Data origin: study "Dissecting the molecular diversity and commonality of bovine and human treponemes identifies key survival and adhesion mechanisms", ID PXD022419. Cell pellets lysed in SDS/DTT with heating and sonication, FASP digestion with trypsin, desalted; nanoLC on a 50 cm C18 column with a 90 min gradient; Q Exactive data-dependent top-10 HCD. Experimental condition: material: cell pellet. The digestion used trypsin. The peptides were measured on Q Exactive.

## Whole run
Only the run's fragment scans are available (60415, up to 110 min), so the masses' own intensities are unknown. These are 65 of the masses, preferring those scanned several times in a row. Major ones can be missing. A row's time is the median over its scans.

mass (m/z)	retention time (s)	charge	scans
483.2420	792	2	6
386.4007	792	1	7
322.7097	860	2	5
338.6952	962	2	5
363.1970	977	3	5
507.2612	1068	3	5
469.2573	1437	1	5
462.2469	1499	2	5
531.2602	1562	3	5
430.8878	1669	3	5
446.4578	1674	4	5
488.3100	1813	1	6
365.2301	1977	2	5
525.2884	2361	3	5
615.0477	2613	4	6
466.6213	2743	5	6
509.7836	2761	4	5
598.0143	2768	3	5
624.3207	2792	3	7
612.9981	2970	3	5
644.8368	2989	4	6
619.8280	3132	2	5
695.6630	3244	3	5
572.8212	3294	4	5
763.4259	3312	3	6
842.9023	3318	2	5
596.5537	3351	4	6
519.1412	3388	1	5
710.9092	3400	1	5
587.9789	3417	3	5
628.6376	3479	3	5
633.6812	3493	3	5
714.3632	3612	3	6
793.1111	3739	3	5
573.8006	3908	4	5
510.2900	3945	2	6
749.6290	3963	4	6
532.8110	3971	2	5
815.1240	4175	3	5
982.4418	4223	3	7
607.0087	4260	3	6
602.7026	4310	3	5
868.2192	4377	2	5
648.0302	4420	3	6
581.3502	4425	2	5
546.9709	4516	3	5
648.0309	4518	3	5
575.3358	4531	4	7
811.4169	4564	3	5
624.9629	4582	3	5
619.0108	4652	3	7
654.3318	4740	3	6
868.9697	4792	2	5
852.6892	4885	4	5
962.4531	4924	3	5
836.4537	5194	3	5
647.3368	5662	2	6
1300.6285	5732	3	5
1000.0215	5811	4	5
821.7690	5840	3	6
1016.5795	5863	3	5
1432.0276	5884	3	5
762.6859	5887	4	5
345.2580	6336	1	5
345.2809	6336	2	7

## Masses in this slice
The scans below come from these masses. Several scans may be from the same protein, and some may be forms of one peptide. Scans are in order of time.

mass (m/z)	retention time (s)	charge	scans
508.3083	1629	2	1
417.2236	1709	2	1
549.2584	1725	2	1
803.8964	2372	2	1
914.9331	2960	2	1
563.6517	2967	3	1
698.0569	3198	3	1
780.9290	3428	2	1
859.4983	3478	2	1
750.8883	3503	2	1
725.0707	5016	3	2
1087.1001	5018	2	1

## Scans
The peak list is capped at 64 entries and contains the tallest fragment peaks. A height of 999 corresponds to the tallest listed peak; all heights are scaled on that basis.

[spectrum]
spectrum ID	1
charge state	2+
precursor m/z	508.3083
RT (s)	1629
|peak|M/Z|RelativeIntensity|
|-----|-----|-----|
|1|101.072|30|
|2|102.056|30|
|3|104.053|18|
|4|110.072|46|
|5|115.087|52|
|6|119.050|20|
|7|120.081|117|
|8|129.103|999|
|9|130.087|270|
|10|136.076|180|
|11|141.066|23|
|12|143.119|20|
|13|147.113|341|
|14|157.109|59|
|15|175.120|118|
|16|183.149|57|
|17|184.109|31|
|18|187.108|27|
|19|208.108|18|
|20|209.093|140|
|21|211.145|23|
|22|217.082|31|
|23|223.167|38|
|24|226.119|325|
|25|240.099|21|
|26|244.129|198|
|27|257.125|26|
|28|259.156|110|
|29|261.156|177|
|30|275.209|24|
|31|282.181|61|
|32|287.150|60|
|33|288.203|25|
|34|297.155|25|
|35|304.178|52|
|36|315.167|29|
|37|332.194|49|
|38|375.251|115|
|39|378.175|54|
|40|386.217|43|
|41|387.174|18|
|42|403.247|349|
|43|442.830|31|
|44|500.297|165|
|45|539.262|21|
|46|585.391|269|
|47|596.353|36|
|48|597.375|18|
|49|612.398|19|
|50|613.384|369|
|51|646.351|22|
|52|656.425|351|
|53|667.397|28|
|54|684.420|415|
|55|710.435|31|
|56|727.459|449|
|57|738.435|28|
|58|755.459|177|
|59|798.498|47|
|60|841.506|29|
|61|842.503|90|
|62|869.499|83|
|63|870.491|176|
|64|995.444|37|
Assigned peaks: 147.11 y1 +K, 261.16 y2 +N, 332.19 y3 +A, 304.18 b2 +RF, 403.25 b3 +V, 500.30 b4 +P, 613.38 b5 +I, 684.42 b6 +A, 755.46 b7 +A, 869.50 b8 +N, 129.10 y1-H2O, 130.09 y1-NH3, 244.13 y2-NH3, 315.17 y3-NH3, 287.15 b2-NH3, 386.22 b3-NH3, 596.35 b5-NH3, 667.40 b6-NH3, 738.44 b7-NH3, 375.25 a3, 585.39 a5, 656.43 a6, 727.46 a7, 841.51 a8, 183.15 int. PI-CO, 211.15 int. PI, 257.13 int. AAN, 282.18 int. PIA, 120.08 F immonium
Top hit: RFVPIAANK
How sure: 99%
Lower-ranked matches: none close
Protein: Aspartate-semialdehyde dehydrogenase (asd, A0AAE6M775, Treponema phagedenis)

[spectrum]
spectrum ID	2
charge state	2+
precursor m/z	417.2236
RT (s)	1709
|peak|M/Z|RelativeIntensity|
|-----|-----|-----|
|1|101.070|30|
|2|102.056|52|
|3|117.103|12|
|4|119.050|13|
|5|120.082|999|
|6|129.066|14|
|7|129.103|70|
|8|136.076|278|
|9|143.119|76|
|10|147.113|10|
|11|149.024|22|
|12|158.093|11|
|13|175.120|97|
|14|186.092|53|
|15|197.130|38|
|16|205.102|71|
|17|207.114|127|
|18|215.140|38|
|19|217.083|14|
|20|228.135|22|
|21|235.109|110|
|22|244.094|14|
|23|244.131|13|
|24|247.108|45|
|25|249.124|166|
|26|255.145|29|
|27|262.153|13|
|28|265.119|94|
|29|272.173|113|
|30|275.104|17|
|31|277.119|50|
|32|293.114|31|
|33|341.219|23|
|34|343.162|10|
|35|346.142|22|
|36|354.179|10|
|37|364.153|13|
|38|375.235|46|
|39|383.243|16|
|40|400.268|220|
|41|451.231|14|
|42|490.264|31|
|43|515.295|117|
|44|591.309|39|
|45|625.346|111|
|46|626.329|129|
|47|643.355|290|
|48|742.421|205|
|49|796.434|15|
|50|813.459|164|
Assigned peaks: 175.12 y1 +R, 262.15 y2 +S, 375.24 y3 +I, 490.26 y4 +D, 215.14 b2 +TI, 158.09 y1-NH3, 197.13 b2-H2O, 102.06 E immonium
Top hit: TIEDISR
How sure: 80%
Lower-ranked matches: another sequence or form, probability 20%
Protein: Probable tRNA sulfurtransferase (thiI, A0A1H9I7Q2, Treponema bryantii), if the peptide is right
Another precursor seems to contribute: FEYAVQDKPR/3 at m/z 418.22, with 272.17 y2, 277.12 b2, 400.27 y3, 515.30 y4, 643.36 y5, 742.42 y6, 813.46 y7

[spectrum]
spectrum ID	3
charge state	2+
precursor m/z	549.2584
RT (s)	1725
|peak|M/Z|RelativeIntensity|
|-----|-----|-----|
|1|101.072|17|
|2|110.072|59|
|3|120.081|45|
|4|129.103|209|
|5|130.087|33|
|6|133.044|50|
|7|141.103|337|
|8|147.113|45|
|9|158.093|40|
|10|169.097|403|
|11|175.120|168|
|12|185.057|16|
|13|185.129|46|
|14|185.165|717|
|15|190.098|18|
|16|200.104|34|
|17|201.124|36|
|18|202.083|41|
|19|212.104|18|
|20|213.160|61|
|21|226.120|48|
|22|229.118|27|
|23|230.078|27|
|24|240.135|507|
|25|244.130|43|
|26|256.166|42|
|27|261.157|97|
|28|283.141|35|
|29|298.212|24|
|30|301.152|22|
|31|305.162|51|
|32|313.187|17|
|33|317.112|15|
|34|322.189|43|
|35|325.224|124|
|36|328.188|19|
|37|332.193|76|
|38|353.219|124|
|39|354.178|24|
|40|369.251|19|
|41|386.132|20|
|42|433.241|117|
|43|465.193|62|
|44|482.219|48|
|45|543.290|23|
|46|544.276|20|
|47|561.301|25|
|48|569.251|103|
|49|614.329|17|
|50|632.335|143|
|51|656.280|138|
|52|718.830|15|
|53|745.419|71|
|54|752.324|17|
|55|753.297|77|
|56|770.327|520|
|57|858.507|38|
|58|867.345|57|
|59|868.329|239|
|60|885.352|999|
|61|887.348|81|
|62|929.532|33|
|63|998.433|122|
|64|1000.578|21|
Assigned peaks: 175.12 y1 +R, 322.19 y2 +F, 482.22 y3 +C[+57.0215], 569.25 y4 +S, 656.28 y5 +S, 770.33 y6 +N, 885.35 y7 +D, 998.43 y8 +I, 213.16 b2 +VI, 328.19 b3 +D, 158.09 y1-NH3, 305.16 y2-NH3, 465.19 y3-NH3, 752.32 y6-H2O, 753.30 y6-NH3, 867.35 y7-H2O, 868.33 y7-NH3, 185.17 a2, 201.12 int. ID-CO, 202.08 int. NS, 229.12 int. ID, 230.08 int. DN, 317.11 int. DNS, 120.08 F immonium, 133.04 C(cam) immonium
Top hit: VIDNSSC[+57.0215]FR
How sure: 99%
Lower-ranked matches: none close
Protein: Aspartate-semialdehyde dehydrogenase (asd, A0AAE6M775, Treponema phagedenis)

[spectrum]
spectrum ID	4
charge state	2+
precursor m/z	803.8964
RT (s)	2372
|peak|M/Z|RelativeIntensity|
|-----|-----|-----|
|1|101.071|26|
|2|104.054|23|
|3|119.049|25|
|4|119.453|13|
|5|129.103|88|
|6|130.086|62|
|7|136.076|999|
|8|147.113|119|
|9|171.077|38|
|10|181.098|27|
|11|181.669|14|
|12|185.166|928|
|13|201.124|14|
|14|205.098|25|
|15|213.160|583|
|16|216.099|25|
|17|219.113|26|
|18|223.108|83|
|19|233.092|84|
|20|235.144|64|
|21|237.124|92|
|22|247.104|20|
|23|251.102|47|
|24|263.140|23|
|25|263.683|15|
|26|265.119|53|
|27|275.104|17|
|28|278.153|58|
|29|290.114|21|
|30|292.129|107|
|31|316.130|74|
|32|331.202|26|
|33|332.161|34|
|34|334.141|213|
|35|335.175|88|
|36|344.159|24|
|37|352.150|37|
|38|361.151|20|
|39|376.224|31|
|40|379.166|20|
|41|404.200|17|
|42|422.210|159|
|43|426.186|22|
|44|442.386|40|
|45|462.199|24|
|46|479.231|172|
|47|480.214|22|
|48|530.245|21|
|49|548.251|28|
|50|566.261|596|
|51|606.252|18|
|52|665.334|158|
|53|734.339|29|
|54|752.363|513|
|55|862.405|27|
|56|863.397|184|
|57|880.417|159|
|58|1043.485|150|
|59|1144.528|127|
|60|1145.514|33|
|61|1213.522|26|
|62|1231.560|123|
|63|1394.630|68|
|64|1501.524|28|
Assigned peaks: 147.11 y1 +K, 278.15 y2 +M, 335.18 y3 +G, 422.21 y4 +S, 479.23 y5 +G, 566.26 y6 +S, 665.33 y7 +V, 752.36 y8 +S, 880.42 y9 +Q, 1043.49 y10 +Y, 1144.53 y11 +T, 1231.56 y12 +S, 1394.63 y13 +Y, 213.16 b2 +IV, 376.22 b3 +Y, 129.10 y1-H2O, 130.09 y1-NH3, 404.20 y4-H2O, 462.20 y5-NH3, 548.25 y6-H2O, 862.41 y9-H2O, 863.40 y9-NH3, 185.17 a2, 216.10 int. QS, 223.11 int. YS-CO, 233.09 int. YS-H2O, 235.14 int. VY-CO, 237.12 int. TY-CO, 251.10 int. YS, 263.14 int. VY, 265.12 int. TY, 292.13 int. YQ, 334.14 int. YST-H2O, 352.15 int. YST, 101.07 Q immonium, 104.05 M immonium, 136.08 Y immonium
Top hit: IVYSTYQSVSGSGMK
How sure: 99%
Lower-ranked matches: none close
Protein: Aspartate-semialdehyde dehydrogenase (asd, A0AAE6M775, Treponema phagedenis)

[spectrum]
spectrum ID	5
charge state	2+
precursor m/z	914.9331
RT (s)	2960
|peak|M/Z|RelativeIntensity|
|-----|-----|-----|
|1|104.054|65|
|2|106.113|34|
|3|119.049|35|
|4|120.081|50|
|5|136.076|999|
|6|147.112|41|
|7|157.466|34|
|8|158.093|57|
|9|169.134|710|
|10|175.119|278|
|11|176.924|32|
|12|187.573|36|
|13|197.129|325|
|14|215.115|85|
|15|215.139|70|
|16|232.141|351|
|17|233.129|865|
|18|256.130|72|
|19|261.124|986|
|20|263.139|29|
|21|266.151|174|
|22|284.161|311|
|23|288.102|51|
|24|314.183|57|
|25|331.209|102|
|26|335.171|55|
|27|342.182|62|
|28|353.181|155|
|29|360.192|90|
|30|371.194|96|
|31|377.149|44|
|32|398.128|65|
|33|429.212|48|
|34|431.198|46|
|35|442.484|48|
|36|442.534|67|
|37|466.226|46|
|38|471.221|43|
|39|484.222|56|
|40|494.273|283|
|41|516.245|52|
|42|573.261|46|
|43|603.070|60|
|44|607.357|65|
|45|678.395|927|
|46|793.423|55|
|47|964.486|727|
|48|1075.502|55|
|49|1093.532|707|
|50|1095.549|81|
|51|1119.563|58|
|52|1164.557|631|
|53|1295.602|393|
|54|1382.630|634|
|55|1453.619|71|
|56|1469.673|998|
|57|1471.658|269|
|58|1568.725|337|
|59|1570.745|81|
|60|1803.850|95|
Assigned peaks: 175.12 y1 +R, 232.14 y2 +G, 331.21 y3 +V, 494.27 y4 +Y, 607.36 y5 +I, 678.40 y6 +A, 793.42 y7 +D, 964.49 y9 +GN, 1093.53 y10 +E, 1164.56 y11 +A, 1295.60 y12 +M, 1382.63 y13 +S, 1469.67 y14 +S, 1568.73 y15 +V, 261.12 b2 +YP, 360.19 b3 +V, 158.09 y1-NH3, 215.12 y2-NH3, 314.18 y3-NH3, 342.18 b3-H2O, 429.21 b4-H2O, 516.25 b5-H2O, 233.13 a2, 169.13 int. PV-CO, 197.13 int. PV, 263.14 int. YV, 266.15 int. PVS-H2O, 284.16 int. PVS, 371.19 int. PVSS, 377.15 int. SSMA, 104.05 M immonium, 136.08 Y immonium
Top hit: YPVSSMAEGNDAIYVGR
How sure: 99%
Lower-ranked matches: none close
Protein: Aspartate-semialdehyde dehydrogenase (asd, A0AAE6M775, Treponema phagedenis)

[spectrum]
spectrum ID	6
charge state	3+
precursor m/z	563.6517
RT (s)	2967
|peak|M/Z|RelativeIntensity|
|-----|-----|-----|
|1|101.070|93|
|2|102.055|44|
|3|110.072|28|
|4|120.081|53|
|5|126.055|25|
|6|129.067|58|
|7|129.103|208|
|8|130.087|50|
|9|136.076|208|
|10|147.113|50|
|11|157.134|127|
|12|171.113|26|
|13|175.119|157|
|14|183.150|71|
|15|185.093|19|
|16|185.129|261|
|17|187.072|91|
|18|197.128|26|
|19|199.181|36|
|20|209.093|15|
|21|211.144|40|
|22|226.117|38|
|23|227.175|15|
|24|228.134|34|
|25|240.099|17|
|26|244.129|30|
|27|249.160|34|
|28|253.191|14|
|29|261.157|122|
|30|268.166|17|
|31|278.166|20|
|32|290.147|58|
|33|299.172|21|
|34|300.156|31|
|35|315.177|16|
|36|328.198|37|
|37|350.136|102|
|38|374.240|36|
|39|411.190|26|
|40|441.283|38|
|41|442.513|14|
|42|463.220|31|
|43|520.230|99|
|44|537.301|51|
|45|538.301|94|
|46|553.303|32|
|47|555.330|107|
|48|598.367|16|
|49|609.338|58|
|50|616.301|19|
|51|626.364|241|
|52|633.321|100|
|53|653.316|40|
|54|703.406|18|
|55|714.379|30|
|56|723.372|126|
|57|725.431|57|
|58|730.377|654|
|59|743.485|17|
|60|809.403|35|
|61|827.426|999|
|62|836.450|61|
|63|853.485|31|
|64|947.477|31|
Assigned peaks: 147.11 y1 +K, 261.16 y2 +N, 374.24 y3 +L, 537.30 y4 +Y, 723.37 y6 +GE, 836.45 y7 +I, 328.20 b4, 441.28 b5 +L, 555.33 b6 +N, 278.17 b6++, 626.36 b7 +A, 725.43 b8 +V, 853.49 b9 +Q, 129.10 y1-H2O, 130.09 y1-NH3, 244.13 y2-NH3, 947.48 y8-NH3, 538.30 b6-NH3, 609.34 b7-NH3, 598.37 a7, 299.17 int. ALN, 300.16 int. IGE, 350.14 int. GEY, 463.22 int. IGEY, 101.07 Q immonium, 102.06 E immonium, 136.08 Y immonium
Top hit: KGAALNAVQIGEYLNK
How sure: 99%
Lower-ranked matches: none close
Protein: Aspartate-semialdehyde dehydrogenase (asd, A0AAE6M775, Treponema phagedenis)

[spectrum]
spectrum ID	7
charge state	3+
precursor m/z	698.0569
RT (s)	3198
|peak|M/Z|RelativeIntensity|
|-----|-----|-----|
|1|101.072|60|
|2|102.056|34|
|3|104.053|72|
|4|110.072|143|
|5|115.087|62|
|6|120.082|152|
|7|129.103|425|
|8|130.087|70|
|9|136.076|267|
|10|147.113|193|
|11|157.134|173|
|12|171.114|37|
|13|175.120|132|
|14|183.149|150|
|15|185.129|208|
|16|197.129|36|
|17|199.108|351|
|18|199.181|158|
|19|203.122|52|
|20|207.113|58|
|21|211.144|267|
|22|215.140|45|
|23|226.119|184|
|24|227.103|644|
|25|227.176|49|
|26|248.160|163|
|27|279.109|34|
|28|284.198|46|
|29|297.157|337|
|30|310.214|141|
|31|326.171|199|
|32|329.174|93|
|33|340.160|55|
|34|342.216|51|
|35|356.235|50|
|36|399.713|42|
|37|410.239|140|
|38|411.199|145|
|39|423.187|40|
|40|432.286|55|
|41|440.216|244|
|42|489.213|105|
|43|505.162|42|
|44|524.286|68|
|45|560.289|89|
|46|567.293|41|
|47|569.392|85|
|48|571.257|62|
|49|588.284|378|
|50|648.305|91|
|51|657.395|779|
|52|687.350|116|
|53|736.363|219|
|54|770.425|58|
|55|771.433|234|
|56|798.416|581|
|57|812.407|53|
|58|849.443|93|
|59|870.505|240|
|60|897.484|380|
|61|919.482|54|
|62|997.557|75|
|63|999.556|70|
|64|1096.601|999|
Assigned peaks: 147.11 y1 +K, 248.16 y2 +T, 432.29 y4 +AI, 657.40 y6 +PQ, 771.43 y7 +N, 870.51 y8 +V, 999.56 y9 +E, 1096.60 y10 +P, 489.21 b4, 588.28 b5 +V, 798.42 b7 +PL, 399.71 b7++, 897.48 b8 +V, 129.10 y1-H2O, 130.09 y1-NH3, 571.26 b5-NH3, 560.29 a5, 770.43 a7, 157.13 int. AI-CO, 183.15 int. PL-CO, 185.13 int. AI, 197.13 int. VP, 199.11 int. PE-CO, 211.14 int. PL, 215.14 int. IT, 226.12 int. PQ, 227.10 int. PE, 297.16 int. PQA, 310.21 int. VPL, 326.17 int. VPE, 340.16 int. NPQ, 342.22 int. KNV, 410.24 int. PQAI, 411.20 int. NPQA, 440.22 int. PEVN, 101.07 Q immonium, 102.06 E immonium, 104.05 M immonium
Top hit: MDKNVPLVVPEVNPQAITK
How sure: 99%
Lower-ranked matches: none close
Protein: Aspartate-semialdehyde dehydrogenase (asd, A0AAE6M775, Treponema phagedenis)

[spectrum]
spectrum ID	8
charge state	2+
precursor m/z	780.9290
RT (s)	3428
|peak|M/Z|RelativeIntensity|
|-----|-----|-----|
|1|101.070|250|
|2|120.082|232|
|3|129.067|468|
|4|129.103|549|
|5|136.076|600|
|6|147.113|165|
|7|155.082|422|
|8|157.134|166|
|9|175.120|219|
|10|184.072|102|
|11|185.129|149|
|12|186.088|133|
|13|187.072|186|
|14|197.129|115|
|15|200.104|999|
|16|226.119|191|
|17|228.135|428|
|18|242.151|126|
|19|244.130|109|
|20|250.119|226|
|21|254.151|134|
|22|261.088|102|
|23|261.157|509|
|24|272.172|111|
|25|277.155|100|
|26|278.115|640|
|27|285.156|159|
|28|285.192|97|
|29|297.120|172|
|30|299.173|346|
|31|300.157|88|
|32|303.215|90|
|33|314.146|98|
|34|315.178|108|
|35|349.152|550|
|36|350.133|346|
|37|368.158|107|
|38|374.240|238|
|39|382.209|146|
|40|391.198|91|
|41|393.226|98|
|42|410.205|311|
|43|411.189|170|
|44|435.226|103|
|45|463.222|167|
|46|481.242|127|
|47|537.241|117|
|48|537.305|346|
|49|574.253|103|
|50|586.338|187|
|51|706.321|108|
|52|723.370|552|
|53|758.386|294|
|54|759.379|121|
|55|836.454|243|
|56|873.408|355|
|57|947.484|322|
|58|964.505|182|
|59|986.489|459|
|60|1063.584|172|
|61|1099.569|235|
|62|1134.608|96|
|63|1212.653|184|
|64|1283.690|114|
Relative to scan 6, this peptide measures about 128.09 Da lighter. Shared peaks include scan 6's y1, y2, y3, y4, y6 and y7. Shifted by that mass: scan 6's b4 to 200.10 (b3 here).
Assigned peaks: 147.11 y1 +K, 261.16 y2 +N, 374.24 y3 +L, 537.31 y4 +Y, 723.37 y6 +GE, 836.45 y7 +I, 964.51 y8 +Q, 1063.58 y9 +V, 129.07 b2 +GA, 200.10 b3 +A, 129.10 y1-H2O, 244.13 y2-NH3, 947.48 y8-NH3, 410.21 b5-NH3, 481.24 b6-NH3, 101.07 a2, 285.16 int. NAV, 299.17 int. ALN, 300.16 int. IGE, 350.13 int. GEY, 391.20 int. YLN, 463.22 int. IGEY, 136.08 Y immonium
Top hit: GAALNAVQIGEYLNK
How sure: 99%
Lower-ranked matches: none close
Protein: Aspartate-semialdehyde dehydrogenase (asd, A0AAE6M775, Treponema phagedenis)
Another precursor seems to contribute: NYALLIDGDNISPR/2 at m/z 780.91, with 175.12 y1, 272.17 y2, 278.12 b2, 349.15 b3, 758.39 y7, 873.41 y8, 986.49 y9

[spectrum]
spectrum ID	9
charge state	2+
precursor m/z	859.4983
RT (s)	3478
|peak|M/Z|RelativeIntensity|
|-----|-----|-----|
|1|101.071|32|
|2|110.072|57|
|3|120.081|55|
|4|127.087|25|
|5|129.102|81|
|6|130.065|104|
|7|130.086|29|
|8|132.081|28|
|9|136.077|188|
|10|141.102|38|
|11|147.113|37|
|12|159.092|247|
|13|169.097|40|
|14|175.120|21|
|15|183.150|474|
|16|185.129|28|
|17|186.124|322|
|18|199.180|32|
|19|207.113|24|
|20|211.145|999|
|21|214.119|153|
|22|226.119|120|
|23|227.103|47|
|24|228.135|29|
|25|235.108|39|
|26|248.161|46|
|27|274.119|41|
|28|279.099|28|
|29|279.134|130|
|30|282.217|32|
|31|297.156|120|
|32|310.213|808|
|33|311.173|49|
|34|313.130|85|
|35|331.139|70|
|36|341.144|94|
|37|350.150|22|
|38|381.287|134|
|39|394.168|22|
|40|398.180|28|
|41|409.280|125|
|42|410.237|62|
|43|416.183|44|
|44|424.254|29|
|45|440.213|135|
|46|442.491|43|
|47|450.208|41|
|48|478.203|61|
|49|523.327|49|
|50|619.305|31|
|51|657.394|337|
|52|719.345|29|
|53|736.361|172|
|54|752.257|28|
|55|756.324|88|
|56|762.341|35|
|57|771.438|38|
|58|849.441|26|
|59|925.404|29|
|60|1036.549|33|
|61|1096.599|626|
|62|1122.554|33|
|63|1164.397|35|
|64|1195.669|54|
Compared with scan 7, this peptide measures about 374.17 Da lighter. Shared peaks include scan 7's y1, y2, y6, y7 and y10. Moved by the same mass: that scan's b5 to 214.12 (b2 here), b7 to 424.25 (b4 here), b8 to 523.33 (b5 here).
Assigned peaks: 147.11 y1 +K, 248.16 y2 +T, 657.39 y6, 771.44 y7 +N, 1096.60 y10 +PEV, 1195.67 y11 +V, 214.12 b2 +NV, 311.17 b3 +P, 424.25 b4 +L, 523.33 b5 +V, 129.10 y1-H2O, 130.09 y1-NH3, 186.12 a2, 297.16 int. PQA, 310.21 int. VPL, 409.28 int. VPLV, 440.21 int. PEVN, 101.07 Q immonium
Top hit: NVPLVVPEVNPQAITK
How sure: 99%
Lower-ranked matches: none close
Protein: Aspartate-semialdehyde dehydrogenase (asd, A0AAE6M775, Treponema phagedenis)

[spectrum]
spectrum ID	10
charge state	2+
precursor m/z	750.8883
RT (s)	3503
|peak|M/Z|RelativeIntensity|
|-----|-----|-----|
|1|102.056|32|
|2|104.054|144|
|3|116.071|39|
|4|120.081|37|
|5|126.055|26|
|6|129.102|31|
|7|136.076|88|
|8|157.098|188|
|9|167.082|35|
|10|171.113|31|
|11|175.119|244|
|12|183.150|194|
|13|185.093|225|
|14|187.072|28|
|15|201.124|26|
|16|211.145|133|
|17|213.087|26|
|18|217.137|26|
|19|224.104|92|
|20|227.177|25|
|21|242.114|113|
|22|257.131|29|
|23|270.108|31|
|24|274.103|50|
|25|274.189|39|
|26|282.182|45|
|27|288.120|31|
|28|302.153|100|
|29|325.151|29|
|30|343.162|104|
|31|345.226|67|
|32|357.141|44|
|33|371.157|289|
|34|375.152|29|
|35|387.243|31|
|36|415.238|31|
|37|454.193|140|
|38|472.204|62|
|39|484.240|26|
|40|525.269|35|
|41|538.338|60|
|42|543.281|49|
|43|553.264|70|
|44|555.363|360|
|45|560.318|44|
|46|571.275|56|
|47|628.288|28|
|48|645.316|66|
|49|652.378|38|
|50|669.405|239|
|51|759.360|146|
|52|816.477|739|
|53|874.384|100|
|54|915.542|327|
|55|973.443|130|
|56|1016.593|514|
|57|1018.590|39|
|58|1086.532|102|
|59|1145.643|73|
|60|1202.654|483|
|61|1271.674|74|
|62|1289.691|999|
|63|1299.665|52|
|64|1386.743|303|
Assigned peaks: 175.12 y1 +R, 645.32 y5, 759.36 y6 +N, 874.38 y7 +D, 973.44 y8 +V, 1086.53 y9 +L, 171.11 b2 +LG, 302.15 b3 +M, 415.24 b4 +I, 628.29 y5-NH3, 387.24 a4, 104.05 M immonium
Top hit: LGMILVDNPMQNR
How sure: 90%
Lower-ranked matches: none close
Protein: Aspartate-semialdehyde dehydrogenase (asd, A0AAE6M775, Treponema phagedenis)
Another precursor seems to contribute: IPSGETVFNPLAVR/2 at m/z 750.42, with 211.15 b2, 274.19 y2, 345.23 y3, 484.24 b5, 555.36 y5, 669.41 y6, 816.48 y7, 915.54 y8, 1016.59 y9, 1202.65 y11, 1289.69 y12, 1386.74 y13

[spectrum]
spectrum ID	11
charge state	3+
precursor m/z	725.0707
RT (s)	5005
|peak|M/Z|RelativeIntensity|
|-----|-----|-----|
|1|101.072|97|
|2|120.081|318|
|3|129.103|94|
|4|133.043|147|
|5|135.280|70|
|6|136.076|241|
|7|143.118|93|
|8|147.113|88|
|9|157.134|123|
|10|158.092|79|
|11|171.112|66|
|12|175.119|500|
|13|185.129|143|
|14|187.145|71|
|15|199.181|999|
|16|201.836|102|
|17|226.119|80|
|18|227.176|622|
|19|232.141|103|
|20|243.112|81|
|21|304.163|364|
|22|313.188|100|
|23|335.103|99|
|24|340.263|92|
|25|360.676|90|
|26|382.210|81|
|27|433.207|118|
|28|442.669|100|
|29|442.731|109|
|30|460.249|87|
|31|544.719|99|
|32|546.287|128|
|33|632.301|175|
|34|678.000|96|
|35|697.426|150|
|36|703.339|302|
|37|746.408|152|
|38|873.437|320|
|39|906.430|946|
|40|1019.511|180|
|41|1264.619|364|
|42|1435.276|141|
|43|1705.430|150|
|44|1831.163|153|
Assigned peaks: 175.12 y1 +R, 304.16 y2 +E, 433.21 y3 +E, 546.29 y4 +L, 746.41 y6 +SI, 906.43 y7 +C[+57.0215], 1019.51 y8 +I, 1264.62 y11 +GST, 227.18 b2 +II, 340.26 b3 +I, 697.43 b8, 158.09 y1-NH3, 873.44 y17-NH3++, 199.18 a2, 143.12 int. GL-CO, 157.13 int. IA-CO, 171.11 int. GL, 185.13 int. IA, 313.19 int. IAGA, 133.04 C(cam) immonium
Top hit: IIIAGATGLVGSTIC[+57.0215]SILEER
How sure: 99%
Lower-ranked matches: none close
Protein: Aspartate-semialdehyde dehydrogenase (asd, A0AAE6M775, Treponema phagedenis)

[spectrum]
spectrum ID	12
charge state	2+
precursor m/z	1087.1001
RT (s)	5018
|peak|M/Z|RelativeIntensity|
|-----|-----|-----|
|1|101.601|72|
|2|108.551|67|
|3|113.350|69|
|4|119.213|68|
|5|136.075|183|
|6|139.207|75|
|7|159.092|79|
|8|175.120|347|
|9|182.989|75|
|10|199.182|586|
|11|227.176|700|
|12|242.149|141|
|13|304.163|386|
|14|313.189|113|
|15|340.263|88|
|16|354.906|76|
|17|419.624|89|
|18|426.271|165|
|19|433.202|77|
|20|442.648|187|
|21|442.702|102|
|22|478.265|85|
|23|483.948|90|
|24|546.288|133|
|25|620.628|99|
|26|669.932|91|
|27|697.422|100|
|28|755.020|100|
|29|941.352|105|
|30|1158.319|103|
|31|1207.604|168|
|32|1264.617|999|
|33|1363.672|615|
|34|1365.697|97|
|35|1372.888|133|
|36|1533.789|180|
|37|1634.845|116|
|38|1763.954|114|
Same neutral mass as scan 11, at another charge and at about the same time. The peaks in common include that scan's b2, b3, b8, y1, y2, y3, y4 and y11.
Assigned peaks: 175.12 y1 +R, 304.16 y2 +E, 433.20 y3 +E, 546.29 y4 +L, 1207.60 y10, 1264.62 y11 +G, 1363.67 y12 +V, 1533.79 y14 +GL, 1634.85 y15 +T, 227.18 b2 +II, 340.26 b3 +I, 697.42 b8, 199.18 a2, 242.15 int. IAG, 313.19 int. IAGA
Top hit: IIIAGATGLVGSTIC[+57.0215]SILEER
How sure: 99%
Lower-ranked matches: none close
Protein: Aspartate-semialdehyde dehydrogenase (asd, A0AAE6M775, Treponema phagedenis)

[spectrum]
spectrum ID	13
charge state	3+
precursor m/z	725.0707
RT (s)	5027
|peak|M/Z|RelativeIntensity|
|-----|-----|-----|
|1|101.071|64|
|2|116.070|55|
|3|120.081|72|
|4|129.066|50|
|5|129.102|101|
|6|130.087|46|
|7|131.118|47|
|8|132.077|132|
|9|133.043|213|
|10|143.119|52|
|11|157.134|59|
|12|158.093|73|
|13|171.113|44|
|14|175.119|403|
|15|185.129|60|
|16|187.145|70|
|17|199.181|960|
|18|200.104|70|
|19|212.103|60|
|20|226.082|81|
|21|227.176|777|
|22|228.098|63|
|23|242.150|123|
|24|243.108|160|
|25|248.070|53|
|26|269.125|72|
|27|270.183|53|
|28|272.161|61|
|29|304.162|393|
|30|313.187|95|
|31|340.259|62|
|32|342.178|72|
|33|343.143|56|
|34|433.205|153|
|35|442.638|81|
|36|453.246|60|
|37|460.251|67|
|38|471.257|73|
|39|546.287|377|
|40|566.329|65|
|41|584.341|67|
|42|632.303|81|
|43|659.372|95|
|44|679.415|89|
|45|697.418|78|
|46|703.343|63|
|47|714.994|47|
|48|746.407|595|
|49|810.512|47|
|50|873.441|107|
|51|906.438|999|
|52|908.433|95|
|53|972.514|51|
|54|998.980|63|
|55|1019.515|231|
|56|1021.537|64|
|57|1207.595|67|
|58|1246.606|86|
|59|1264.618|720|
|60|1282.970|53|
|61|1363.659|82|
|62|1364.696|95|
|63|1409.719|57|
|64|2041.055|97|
Same precursor as scan 11 and at about the same time. The peaks in common include that scan's y1, y2, y3, y4, y6, y7, y8 and y11.
Assigned peaks: 175.12 y1 +R, 304.16 y2 +E, 433.21 y3 +E, 546.29 y4 +L, 659.37 y5 +I, 746.41 y6 +S, 906.44 y7 +C[+57.0215], 1019.52 y8 +I, 1207.60 y10 +ST, 1264.62 y11 +G, 227.18 b2 +II, 340.26 b3 +I, 697.42 b8, 810.51 b9 +L, 158.09 y1-NH3, 1246.61 y11-H2O, 873.44 y17-NH3++, 1021.54 y20-H2O++, 679.42 b8-H2O, 199.18 a2, 101.07 int. AG-CO, 129.07 int. AG, 143.12 int. GL-CO, 157.13 int. IA-CO, 171.11 int. GL, 185.13 int. IA, 200.10 int. AGA, 242.15 int. IAG, 248.07 int. C[+57.0215]S, 270.18 int. GLV, 272.16 int. TGL, 313.19 int. IAGA, 133.04 C(cam) immonium
Top hit: IIIAGATGLVGSTIC[+57.0215]SILEER
How sure: 99%
Lower-ranked matches: none close
Protein: Aspartate-semialdehyde dehydrogenase (asd, A0AAE6M775, Treponema phagedenis)

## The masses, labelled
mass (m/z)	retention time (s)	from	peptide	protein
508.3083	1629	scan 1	RFVPIAANK	asd
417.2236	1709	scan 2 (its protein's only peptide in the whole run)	TIEDISR (uncertain)	thiI, if the peptide is right (rests on one peptide)
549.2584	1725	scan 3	VIDNSSC[+57.0215]FR	asd
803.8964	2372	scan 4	IVYSTYQSVSGSGMK	asd
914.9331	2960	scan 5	YPVSSMAEGNDAIYVGR	asd
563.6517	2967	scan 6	KGAALNAVQIGEYLNK	asd
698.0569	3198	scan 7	MDKNVPLVVPEVNPQAITK	asd
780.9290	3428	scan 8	GAALNAVQIGEYLNK	asd
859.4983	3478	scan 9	NVPLVVPEVNPQAITK	asd
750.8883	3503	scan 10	LGMILVDNPMQNR	asd
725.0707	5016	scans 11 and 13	IIIAGATGLVGSTIC[+57.0215]SILEER	asd
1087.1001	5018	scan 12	IIIAGATGLVGSTIC[+57.0215]SILEER	asd

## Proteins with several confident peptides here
- Scans 1, 3, 4, 5, 6, 7, 8, 9, 10, 11, 12 and 13: 10 peptides of Aspartate-semialdehyde dehydrogenase (asd, A0AAE6M775, Treponema phagedenis). These scans cover residues 4-24, 78-86, 90-117, 148-162, 255-284 and 306-321 of its 324 residues.